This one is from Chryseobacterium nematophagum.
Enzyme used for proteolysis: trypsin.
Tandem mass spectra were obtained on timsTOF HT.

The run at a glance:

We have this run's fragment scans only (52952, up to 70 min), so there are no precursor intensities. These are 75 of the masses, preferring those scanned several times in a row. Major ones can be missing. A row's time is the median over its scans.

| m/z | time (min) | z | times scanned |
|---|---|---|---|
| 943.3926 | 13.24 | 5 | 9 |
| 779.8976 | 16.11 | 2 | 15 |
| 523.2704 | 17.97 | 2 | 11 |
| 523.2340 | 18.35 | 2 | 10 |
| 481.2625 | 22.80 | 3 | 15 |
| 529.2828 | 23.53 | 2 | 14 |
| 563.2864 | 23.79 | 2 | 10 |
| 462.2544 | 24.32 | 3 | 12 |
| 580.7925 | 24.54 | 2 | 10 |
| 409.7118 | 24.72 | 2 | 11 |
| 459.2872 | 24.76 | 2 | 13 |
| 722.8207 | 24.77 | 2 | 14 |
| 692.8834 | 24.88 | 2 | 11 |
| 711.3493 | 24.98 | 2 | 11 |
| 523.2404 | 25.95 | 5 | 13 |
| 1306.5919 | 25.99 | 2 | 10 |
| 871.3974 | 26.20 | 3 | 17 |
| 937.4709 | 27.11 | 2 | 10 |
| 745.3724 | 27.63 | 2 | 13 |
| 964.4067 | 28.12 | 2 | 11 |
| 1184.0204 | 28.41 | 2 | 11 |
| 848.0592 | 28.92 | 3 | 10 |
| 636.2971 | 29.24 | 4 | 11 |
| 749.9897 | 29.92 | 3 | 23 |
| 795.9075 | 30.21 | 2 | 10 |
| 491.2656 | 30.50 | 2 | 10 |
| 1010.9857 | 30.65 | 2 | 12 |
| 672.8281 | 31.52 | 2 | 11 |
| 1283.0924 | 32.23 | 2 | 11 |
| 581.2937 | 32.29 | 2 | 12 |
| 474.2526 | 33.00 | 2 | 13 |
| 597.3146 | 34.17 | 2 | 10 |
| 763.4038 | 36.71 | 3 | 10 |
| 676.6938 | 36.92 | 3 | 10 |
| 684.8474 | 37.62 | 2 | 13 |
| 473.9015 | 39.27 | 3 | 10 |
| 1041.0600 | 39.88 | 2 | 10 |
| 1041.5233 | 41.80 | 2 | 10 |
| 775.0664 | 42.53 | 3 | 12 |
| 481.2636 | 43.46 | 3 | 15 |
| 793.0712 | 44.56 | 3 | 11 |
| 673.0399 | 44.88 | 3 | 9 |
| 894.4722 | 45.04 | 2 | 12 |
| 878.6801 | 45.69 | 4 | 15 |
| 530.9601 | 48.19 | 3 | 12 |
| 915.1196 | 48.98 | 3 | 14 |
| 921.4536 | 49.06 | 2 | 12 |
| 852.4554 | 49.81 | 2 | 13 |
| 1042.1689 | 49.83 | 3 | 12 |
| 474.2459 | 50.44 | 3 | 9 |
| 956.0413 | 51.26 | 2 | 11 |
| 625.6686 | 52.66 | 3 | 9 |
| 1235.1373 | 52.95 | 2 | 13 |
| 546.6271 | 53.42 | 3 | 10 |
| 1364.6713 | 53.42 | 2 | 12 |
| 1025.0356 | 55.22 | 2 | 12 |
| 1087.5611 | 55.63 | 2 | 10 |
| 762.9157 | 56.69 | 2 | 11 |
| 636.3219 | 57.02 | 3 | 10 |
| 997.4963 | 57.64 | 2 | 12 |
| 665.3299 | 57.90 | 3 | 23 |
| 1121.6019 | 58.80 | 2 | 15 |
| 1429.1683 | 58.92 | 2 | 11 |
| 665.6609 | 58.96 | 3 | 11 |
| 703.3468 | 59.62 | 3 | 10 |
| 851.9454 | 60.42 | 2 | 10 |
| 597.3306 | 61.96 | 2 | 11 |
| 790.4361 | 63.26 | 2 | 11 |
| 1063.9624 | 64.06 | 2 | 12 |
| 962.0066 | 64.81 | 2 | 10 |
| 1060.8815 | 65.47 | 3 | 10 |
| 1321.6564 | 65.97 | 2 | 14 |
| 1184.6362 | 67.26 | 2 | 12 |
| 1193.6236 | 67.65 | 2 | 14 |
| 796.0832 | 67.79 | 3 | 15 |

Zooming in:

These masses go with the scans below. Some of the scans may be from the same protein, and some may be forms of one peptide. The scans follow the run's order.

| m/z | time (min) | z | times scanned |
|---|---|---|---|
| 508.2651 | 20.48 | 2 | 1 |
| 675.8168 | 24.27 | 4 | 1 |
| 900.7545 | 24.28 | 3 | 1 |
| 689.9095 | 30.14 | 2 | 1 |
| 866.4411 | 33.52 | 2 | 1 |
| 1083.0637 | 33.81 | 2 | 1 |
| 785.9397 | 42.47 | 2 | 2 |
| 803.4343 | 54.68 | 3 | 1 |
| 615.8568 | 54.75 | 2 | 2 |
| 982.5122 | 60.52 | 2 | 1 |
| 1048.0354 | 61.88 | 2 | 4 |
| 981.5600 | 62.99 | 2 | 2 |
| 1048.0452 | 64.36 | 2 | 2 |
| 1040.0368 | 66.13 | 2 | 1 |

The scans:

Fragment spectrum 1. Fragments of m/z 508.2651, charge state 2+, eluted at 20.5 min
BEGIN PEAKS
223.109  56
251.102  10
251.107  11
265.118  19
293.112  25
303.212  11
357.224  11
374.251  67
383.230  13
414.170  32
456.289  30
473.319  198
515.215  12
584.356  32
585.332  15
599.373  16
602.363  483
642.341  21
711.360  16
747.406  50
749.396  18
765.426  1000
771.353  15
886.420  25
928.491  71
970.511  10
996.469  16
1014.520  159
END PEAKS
Assigned peaks: a2 (223.109), b2 (251.102), YE-CO internal (265.118), YE internal (293.112), y2 (303.212), y3-NH3 (357.224), y3 (374.251), b3 (414.170), y4-NH3 (456.289), y4 (473.319), y5-H2O (584.356), y5-NH3 (585.332), y5 (602.363), y6 (765.426), y7 (928.491)
Proposed peptides:
1) SYYEVAKR (prob. 99%)

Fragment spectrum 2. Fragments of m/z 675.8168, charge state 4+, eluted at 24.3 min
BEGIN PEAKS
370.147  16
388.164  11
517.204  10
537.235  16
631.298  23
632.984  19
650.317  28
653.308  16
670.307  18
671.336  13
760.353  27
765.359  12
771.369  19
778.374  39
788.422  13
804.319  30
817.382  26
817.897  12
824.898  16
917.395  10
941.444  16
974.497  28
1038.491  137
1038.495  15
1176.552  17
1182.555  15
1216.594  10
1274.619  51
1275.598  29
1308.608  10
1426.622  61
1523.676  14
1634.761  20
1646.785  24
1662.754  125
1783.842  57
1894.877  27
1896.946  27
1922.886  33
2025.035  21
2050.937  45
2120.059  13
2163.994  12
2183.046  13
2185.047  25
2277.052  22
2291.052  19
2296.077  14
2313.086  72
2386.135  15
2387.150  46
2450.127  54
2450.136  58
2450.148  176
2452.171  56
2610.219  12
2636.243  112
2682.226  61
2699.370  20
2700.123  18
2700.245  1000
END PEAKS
Assigned peaks: b3-H2O (370.147), b3 (388.164), b4 (517.204), y5 (537.235), y16³⁺ (632.984), y6 (650.317), y7-H2O (760.353), y7 (778.374), b7 (804.319), y21³⁺ (817.382), b8 (917.395), y8 (941.444), y9-CH4SO (974.497), y9 (1038.491), b10 (1182.555), y11 (1274.619), b12 (1426.622), a14 (1634.761), y14 (1646.785), b14 (1662.754), y15 (1783.842), a16 (1894.877), y16 (1896.946), b16 (1922.886), b17 (2050.937), b18 (2163.994), y20-NH3 (2296.077), y20 (2313.086), y21-CH4SO (2386.135), y21 (2450.136), prec (2700.245)
Proposed peptides:
1) SYHETGEIHKEDVHPYQIEGM(ox)GK (prob. 99%)

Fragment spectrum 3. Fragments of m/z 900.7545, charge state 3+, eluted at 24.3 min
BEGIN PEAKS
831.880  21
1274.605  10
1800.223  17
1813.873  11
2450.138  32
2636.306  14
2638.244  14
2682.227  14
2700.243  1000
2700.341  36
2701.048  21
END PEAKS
Assigned peaks: b14²⁺ (831.880), y11 (1274.605), y21 (2450.138), prec (2700.243)
Proposed peptides:
1) SYHETGEIHKEDVHPYQIEGM(ox)GK (prob. 60%)
2) none of these (prob. 40%)

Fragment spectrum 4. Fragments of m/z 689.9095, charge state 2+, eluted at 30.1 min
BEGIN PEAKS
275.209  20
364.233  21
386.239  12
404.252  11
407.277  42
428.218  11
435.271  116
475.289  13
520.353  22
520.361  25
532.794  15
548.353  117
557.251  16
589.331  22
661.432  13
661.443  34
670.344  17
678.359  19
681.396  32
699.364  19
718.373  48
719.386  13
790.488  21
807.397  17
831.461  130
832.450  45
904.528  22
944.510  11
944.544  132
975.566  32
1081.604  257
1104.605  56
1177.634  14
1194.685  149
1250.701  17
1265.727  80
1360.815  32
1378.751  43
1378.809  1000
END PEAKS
Assigned peaks: y2 (275.209), LHI internal (364.233), y3-H2O (386.239), y3 (404.252), a4 (407.277), IENA internal (428.218), b4 (435.271), y4 (475.289), a5 (520.361), y9-NH3²⁺ (532.794), b5 (548.353), y5 (589.331), b6 (661.443), prec-NH3²⁺ (681.396), y6 (718.373), b7 (790.488), y7 (831.461), b8 (904.528), y8 (944.544), b9 (975.566), y9 (1081.604), b10 (1104.605), y10 (1194.685), y11 (1265.727), prec (1378.809)
Proposed peptides:
1) IALHIIENAEKK (prob. 99%)

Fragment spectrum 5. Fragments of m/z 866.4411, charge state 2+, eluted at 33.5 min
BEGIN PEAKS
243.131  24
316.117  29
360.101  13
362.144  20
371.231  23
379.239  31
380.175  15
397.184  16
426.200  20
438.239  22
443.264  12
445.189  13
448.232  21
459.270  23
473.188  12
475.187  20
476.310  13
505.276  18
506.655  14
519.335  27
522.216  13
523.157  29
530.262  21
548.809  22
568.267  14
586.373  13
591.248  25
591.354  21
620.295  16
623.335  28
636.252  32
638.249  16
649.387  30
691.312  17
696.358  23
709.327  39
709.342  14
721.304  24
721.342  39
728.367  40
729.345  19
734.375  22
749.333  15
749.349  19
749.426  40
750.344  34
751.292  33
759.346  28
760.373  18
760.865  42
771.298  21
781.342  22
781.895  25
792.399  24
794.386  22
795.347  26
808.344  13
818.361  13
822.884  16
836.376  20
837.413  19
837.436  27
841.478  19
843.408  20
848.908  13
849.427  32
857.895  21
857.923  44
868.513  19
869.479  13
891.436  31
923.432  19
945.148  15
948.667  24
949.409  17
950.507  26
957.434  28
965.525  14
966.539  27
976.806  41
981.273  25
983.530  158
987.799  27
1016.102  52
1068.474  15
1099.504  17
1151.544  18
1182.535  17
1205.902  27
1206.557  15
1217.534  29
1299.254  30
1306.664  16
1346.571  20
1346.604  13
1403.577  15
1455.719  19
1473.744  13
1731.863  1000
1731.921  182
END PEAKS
Assigned peaks: y4 (519.335), y9²⁺ (548.809), b5 (636.252), a6 (721.342), y12²⁺ (728.367), b12²⁺ (729.345), b6 (749.333), y6 (749.426), prec-NH3²⁺ (857.923), y8-H2O (965.525), y8 (983.530), y12 (1455.719), prec (1731.863)
Proposed peptides:
1) YLEDDIPHTEMLKK (prob. 45%)
2) YLEDDIPHTEMIKK (prob. 45%)
Leucine and isoleucine cannot be told apart here.

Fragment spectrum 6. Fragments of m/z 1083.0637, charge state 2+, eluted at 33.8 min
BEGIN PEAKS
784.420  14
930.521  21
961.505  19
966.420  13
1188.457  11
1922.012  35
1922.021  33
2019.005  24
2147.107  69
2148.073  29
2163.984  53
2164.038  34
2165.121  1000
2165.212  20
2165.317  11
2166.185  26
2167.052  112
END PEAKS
Assigned peaks: y8 (930.521), y17²⁺ (961.505), b8 (966.420), y17 (1922.021), b18 (2019.005)
Proposed peptides:
1) ENPYFSDIAVVPNKGHHIK (prob. 60%)
2) none of these (prob. 40%)

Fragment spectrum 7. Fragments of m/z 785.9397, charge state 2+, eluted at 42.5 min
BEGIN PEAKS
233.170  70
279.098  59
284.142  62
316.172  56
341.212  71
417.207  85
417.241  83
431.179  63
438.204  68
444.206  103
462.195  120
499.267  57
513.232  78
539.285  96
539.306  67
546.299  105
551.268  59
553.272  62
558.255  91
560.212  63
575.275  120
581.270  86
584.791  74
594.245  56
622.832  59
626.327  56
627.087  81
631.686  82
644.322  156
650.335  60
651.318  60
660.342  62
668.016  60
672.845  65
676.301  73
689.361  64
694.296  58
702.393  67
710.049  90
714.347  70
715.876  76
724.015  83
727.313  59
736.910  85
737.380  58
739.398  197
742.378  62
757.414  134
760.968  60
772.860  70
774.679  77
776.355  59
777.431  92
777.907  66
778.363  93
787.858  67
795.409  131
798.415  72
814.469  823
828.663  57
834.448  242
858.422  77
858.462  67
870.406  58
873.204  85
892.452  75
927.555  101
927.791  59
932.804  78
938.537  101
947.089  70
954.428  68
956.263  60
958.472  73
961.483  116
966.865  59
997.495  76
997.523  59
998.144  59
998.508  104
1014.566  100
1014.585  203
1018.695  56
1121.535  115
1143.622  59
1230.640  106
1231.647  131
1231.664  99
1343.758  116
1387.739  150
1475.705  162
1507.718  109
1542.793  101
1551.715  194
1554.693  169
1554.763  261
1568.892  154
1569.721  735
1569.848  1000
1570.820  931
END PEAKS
Assigned peaks: b3 (341.212), b5-H2O (539.285), b6 (644.322), b7-H2O (739.398), b7 (757.414), prec-NH3²⁺ (777.431), y7 (814.469), y8 (927.555), y9 (1014.585), y10 (1143.622), y11 (1230.640), y11 isotope (1231.647), y12 (1343.758)
Proposed peptides:
1) VQISESIPENITIK (prob. 90%)

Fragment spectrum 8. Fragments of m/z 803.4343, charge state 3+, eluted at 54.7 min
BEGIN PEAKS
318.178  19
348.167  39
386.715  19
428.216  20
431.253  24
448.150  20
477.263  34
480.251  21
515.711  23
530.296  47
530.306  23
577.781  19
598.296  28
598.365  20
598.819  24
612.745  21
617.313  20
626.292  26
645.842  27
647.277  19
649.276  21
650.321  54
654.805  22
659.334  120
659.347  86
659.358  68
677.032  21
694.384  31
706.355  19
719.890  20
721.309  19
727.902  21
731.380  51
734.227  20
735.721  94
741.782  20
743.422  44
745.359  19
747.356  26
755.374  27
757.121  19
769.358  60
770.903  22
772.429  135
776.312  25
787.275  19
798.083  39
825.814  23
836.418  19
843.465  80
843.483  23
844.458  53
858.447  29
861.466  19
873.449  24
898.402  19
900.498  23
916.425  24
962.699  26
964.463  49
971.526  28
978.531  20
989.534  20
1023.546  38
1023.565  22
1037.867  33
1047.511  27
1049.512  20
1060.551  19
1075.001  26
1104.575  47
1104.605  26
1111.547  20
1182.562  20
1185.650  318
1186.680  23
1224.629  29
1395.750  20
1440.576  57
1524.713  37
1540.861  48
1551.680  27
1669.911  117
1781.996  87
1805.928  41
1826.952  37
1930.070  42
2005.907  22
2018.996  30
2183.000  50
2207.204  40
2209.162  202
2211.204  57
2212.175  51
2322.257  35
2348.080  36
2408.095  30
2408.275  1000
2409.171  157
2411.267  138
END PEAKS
Assigned peaks: b5 (626.292), y7-NH3 (843.465), y18²⁺ (1104.575), y10 (1185.650), y13 (1540.861), y14 (1669.911), b15 (1805.928), y16 (1930.070), prec (2408.275)
Proposed peptides:
1) SLYDFIENKIPLDKEVSLER (prob. 60%)
2) none of these (prob. 40%)
Further peaks fit a co-eluting peptide: GFGFIEMNDDEGQQAIEALNGR, 3+, precursor 804.37. Ions: y5 (530.306), y6 (659.347), y7 (772.429), y9 (971.526), b13 (1440.576)

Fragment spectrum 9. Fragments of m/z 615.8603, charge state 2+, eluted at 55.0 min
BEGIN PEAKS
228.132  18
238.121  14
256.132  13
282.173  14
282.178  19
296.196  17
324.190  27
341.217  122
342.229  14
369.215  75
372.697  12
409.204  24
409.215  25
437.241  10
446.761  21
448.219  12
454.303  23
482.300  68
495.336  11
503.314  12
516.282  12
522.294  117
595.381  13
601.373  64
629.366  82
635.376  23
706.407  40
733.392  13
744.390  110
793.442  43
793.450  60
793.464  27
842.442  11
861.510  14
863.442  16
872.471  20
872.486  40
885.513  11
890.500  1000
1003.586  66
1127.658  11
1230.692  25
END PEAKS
Assigned peaks: b2 (228.132), b3-NH3 (324.190), b3 (341.217), IPSA internal (369.215), y3 (409.204), y8-NH3²⁺ (437.241), PSALL internal (482.300), y4 (522.294), PSALLF internal (629.366), y5 (635.376), y6 (706.407), y7 (793.442), y8-H2O (872.486), y8 (890.500), y9 (1003.586)
Proposed peptides:
1) NLIPSALLFDK (prob. 99%)

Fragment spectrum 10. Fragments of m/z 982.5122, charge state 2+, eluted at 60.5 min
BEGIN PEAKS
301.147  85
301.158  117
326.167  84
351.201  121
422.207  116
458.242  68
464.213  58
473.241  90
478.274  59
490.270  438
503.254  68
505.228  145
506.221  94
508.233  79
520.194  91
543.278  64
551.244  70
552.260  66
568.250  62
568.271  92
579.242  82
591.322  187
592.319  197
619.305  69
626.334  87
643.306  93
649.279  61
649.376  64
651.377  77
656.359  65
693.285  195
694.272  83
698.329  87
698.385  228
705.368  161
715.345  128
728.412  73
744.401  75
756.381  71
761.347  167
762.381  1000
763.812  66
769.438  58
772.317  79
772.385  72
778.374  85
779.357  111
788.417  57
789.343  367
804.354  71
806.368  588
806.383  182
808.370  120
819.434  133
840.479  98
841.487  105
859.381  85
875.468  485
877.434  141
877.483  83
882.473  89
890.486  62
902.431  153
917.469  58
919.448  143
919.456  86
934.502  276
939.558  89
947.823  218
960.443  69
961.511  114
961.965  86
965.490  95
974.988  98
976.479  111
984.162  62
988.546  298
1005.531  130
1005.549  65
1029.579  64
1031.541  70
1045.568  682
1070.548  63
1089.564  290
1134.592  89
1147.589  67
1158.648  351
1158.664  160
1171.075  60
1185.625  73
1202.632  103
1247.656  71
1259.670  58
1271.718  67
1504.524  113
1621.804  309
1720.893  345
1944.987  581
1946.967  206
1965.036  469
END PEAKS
Assigned peaks: b3 (301.147), b4 (464.213), y4-NH3 (473.241), y4 (490.270), YDNI internal (506.221), a5 (551.244), b5 (579.242), y5 (591.322), b6 (693.285), y7-CH4SO (698.385), y6 (705.368), y7 (762.381), a7 (778.374), b7-NH3 (789.343), b7 (806.368), y8 (875.468), b8-NH3 (902.431), b8 (919.448), b9 (976.479), y9 (988.546), y10 (1045.568), b10 (1089.564), y11 (1158.648), b11-NH3 (1185.625), b11 (1202.632), b12 (1259.670), y12 (1271.718)
Proposed peptides:
1) SNVYDNILGLIGNTPM(ox)VK (prob. 99%)
Further peaks fit a co-eluting peptide: QNPVEFIEAGDIGAAVGFK, 2+, precursor 981.50. Ions: y3 (351.201), b5 (568.271), b6 (715.345), y9 (877.483), y10 (934.502), y11 (1005.531), y13 (1247.656)

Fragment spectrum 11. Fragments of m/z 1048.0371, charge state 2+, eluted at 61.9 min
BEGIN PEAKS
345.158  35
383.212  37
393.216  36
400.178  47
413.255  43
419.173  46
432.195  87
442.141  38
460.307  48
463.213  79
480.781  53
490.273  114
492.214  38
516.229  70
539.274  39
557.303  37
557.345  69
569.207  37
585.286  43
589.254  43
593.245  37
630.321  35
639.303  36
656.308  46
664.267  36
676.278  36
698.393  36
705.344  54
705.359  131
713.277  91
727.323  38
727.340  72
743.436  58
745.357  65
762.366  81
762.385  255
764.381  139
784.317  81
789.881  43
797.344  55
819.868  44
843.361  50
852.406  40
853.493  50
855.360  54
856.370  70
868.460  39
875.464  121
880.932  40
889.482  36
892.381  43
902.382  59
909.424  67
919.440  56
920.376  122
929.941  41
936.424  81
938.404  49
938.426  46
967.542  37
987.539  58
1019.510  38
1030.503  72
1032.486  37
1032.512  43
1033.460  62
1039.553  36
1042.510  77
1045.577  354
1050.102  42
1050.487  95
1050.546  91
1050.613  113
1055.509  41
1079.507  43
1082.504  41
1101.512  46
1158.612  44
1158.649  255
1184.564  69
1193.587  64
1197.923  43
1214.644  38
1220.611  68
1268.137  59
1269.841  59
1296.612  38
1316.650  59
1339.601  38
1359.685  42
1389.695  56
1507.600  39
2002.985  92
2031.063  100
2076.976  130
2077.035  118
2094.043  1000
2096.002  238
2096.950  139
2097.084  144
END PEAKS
Compared with scan 10, this peptide measures about 131.05 Da heavier. Shared peaks include scan 10's y4, y6, y7, y8, y10 and y11. Moved by the same mass: scan 10's b3 to 432.195 (b4 here), b8 to 1050.487 (b9 here), b10 to 1220.611 (b11 here).
Assigned peaks: y3 (393.216), b4 (432.195), y4 (490.273), y6 (705.359), y7-NH3 (745.357), y7 (762.385), y8 (875.464), b8-NH3 (920.376), b9-H2O (1032.486), b9-NH3 (1033.460), y10 (1045.577), b9 (1050.487), y11 (1158.649), b11 (1220.611), b12-NH3 (1316.650)
Proposed peptides:
1) MSNVYDNILGLIGNTPM(ox)VK (prob. 90%)

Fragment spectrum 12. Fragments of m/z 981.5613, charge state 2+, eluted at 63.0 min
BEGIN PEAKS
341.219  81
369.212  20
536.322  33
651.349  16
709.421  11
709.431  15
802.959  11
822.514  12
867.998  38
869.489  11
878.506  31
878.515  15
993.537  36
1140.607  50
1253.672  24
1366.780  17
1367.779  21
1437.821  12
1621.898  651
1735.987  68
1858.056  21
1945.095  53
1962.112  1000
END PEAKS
Relative to scan 9, the neutral mass is about 731.40 Da heavier. The peaks in common include that scan's b3. Moved by the same mass: scan 9's y3 to 1140.607 (y9 here), y4 to 1253.672 (y10 here), y5 to 1366.780 (y11 here), y6 to 1437.821 (y12 here), y8 to 1621.898 (y14 here).
Assigned peaks: b3 (341.219), IPSA internal (369.212), y4 (536.322), y5 (651.349), b7 (709.421), b8 (822.514), y15²⁺ (867.998), y7 (878.506), y8 (993.537), y9 (1140.607), y10 (1253.672), y11 (1366.780), y11 isotope (1367.779), y12 (1437.821), y14 (1621.898), prec (1962.112)
Proposed peptides:
1) NLIPSALLFDKVDTFIR (prob. 99%)

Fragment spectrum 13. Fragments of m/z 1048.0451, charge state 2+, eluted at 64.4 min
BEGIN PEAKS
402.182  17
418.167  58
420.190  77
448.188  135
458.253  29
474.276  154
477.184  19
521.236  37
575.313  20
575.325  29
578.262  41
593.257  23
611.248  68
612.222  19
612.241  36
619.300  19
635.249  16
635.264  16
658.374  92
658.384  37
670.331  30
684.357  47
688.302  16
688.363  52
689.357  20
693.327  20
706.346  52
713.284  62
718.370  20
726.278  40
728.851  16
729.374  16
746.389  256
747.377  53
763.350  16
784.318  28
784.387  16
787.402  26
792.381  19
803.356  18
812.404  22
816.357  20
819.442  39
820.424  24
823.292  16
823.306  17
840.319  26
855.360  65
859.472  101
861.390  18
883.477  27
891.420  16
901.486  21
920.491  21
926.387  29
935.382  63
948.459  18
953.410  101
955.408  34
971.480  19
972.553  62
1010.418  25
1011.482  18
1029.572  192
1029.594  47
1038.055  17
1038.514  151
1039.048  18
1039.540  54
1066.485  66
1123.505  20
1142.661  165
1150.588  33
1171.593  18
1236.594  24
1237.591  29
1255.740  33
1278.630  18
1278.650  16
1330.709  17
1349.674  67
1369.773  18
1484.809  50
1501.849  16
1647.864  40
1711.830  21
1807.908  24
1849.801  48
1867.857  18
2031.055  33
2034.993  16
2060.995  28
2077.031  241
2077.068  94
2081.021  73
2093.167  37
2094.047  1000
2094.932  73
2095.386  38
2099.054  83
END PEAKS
Assigned peaks: a4 (420.190), b4 (448.188), y4 (474.276), y5 (575.325), b5 (611.248), y6 (689.357), b6 (726.278), y7 (746.389), b7-NH3 (823.292), b7 (840.319), y8 (859.472), b8-H2O (935.382), b8 (953.410), y9 (972.553), y10 (1029.572), b9 (1066.485), b10 (1123.505), y11 (1142.661), b11 (1236.594), b11 isotope (1237.591), y12 (1255.740), b12 (1349.674), y13 (1369.773), y14 (1484.809), y15 (1647.864)
Proposed peptides:
1) M(ox)SNVYDNILGLIGNTPMVK (prob. 90%)

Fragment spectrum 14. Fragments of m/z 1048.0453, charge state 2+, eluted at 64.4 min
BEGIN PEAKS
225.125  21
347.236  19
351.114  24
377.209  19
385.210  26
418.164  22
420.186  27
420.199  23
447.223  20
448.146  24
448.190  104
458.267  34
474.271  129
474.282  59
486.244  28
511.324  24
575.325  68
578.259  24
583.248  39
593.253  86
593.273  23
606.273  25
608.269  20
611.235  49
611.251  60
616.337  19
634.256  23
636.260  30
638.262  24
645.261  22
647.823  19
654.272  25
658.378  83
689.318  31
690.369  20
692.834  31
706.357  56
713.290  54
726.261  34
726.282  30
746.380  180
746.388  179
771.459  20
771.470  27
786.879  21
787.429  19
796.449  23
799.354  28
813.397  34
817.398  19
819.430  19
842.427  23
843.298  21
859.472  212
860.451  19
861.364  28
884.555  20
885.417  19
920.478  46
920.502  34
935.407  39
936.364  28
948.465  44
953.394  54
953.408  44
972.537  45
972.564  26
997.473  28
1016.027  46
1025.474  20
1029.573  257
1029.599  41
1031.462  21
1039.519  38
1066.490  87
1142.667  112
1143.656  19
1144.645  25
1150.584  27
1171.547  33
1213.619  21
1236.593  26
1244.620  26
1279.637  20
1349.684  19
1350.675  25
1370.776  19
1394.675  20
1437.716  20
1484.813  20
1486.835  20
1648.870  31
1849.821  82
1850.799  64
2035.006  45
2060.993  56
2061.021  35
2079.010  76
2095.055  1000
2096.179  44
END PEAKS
Same precursor as scan 13 and at about the same time. Recurring here: that scan's y4, y5, y7, y8, y9, y10, y11 and y14.
Assigned peaks: b4 (448.190), y4 (474.271), y5 (575.325), b5 (611.251), b6 (726.282), y7 (746.388), y8 (859.472), b8-H2O (935.407), b8-NH3 (936.364), b8 (953.408), y9 (972.564), y10 (1029.573), prec-NH3²⁺ (1039.519), b9 (1066.490), y11 (1142.667), b11 (1236.593), b12 (1349.684), y14 (1484.813), prec (2095.055)
Proposed peptides:
1) M(ox)SNVYDNILGLIGNTPMVK (prob. 90%)

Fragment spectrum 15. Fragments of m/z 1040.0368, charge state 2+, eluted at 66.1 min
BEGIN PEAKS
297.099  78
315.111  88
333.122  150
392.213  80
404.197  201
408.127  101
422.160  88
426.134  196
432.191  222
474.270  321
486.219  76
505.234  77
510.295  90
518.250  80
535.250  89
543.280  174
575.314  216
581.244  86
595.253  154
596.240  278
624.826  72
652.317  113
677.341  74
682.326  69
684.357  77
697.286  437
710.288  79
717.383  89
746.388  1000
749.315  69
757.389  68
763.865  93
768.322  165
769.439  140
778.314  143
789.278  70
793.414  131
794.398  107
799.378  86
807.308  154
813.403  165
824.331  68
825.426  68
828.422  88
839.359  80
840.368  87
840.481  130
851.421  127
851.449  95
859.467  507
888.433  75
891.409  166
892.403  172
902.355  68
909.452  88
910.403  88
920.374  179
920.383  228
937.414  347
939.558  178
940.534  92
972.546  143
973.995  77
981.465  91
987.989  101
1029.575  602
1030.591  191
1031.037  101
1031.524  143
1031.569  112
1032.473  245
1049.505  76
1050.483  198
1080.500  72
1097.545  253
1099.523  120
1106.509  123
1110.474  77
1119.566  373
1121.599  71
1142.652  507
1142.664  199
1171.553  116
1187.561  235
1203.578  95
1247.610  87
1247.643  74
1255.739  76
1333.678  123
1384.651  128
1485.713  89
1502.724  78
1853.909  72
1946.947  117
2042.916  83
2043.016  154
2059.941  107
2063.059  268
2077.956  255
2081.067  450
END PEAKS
Against scan 11, this peptide measures about 16.00 Da lighter. The peaks in common include that scan's b4 and b9. Moved by the same mass: that scan's y4 to 474.270, y7 to 746.388, y8 to 859.467, y10 to 1029.575, y11 to 1142.664.
Assigned peaks: b3-H2O (315.111), b3 (333.122), a4 (404.197), b4 (432.191), y4 (474.270), y5 (575.314), b5 (595.253), b6 (710.288), y7 (746.388), b7-NH3 (807.308), b7 (824.331), y8 (859.467), b8-NH3 (920.383), b8 (937.414), y9 (972.546), y10 (1029.575), prec-H2O²⁺ (1031.037), prec-NH3²⁺ (1031.524), b9-H2O (1032.473), b9 (1050.483), y11 (1142.664), b11-NH3 (1203.578), y12 (1255.739), b12 (1333.678)
Proposed peptides:
1) MSNVYDNILGLIGNTPMVK (prob. 99%)
Further peaks fit a co-eluting peptide: EYELQDLFSEFGEVSSAK, 2+, precursor 1039.49. Ions: y4 (392.213), y7 (677.341), b7 (891.409), y11 (1187.561)

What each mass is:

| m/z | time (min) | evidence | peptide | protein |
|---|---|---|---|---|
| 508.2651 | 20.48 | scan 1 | SYYEVAKR | Cysteine synthase family protein (A0A3M7L8C9) |
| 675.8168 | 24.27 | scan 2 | SYHETGEIHKEDVHPYQIEGM(ox)GK | Cysteine synthase family protein (A0A3M7L8C9) |
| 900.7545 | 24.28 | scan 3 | SYHETGEIHKEDVHPYQIEGM(ox)GK (uncertain) | Cysteine synthase family protein (A0A3M7L8C9), if the peptide is right |
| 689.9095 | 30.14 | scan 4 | IALHIIENAEKK | Cysteine synthase family protein (A0A3M7L8C9) |
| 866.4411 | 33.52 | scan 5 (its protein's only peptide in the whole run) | YLEDDIPHTEMLKK (I or L uncertain) | GNAT family N-acetyltransferase (A0A3M7LGI6) (rests on one peptide) |
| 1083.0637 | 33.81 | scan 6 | ENPYFSDIAVVPNKGHHIK (uncertain) | FAD-binding oxidoreductase (A0A3M7TKR0), if the peptide is right |
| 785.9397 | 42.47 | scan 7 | VQISESIPENITIK | FAD-binding oxidoreductase (A0A3M7TKR0) |
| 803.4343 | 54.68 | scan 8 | SLYDFIENKIPLDKEVSLER (uncertain) | FAD-binding oxidoreductase (A0A3M7TKR0), if the peptide is right |
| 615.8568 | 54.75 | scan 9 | NLIPSALLFDK | Cysteine synthase family protein (A0A3M7L8C9) |
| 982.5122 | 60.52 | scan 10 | SNVYDNILGLIGNTPM(ox)VK | Cysteine synthase family protein (A0A3M7L8C9) |
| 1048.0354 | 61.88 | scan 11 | MSNVYDNILGLIGNTPM(ox)VK | Cysteine synthase family protein (A0A3M7L8C9) |
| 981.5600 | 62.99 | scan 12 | NLIPSALLFDKVDTFIR | Cysteine synthase family protein (A0A3M7L8C9) |
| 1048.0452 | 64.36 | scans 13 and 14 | M(ox)SNVYDNILGLIGNTPMVK | Cysteine synthase family protein (A0A3M7L8C9) |
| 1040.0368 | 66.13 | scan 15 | MSNVYDNILGLIGNTPMVK | Cysteine synthase family protein (A0A3M7L8C9) |

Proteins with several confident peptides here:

- Scans 1, 2, 4, 9, 10, 11, 12, 13, 14 and 15: 7 peptides of Cysteine synthase family protein (D1632_11580, A0A3M7L8C9). These scans cover residues 1-19, 48-59, 128-135 and 215-254 of its 345 residues. Scan 3 may belong here too.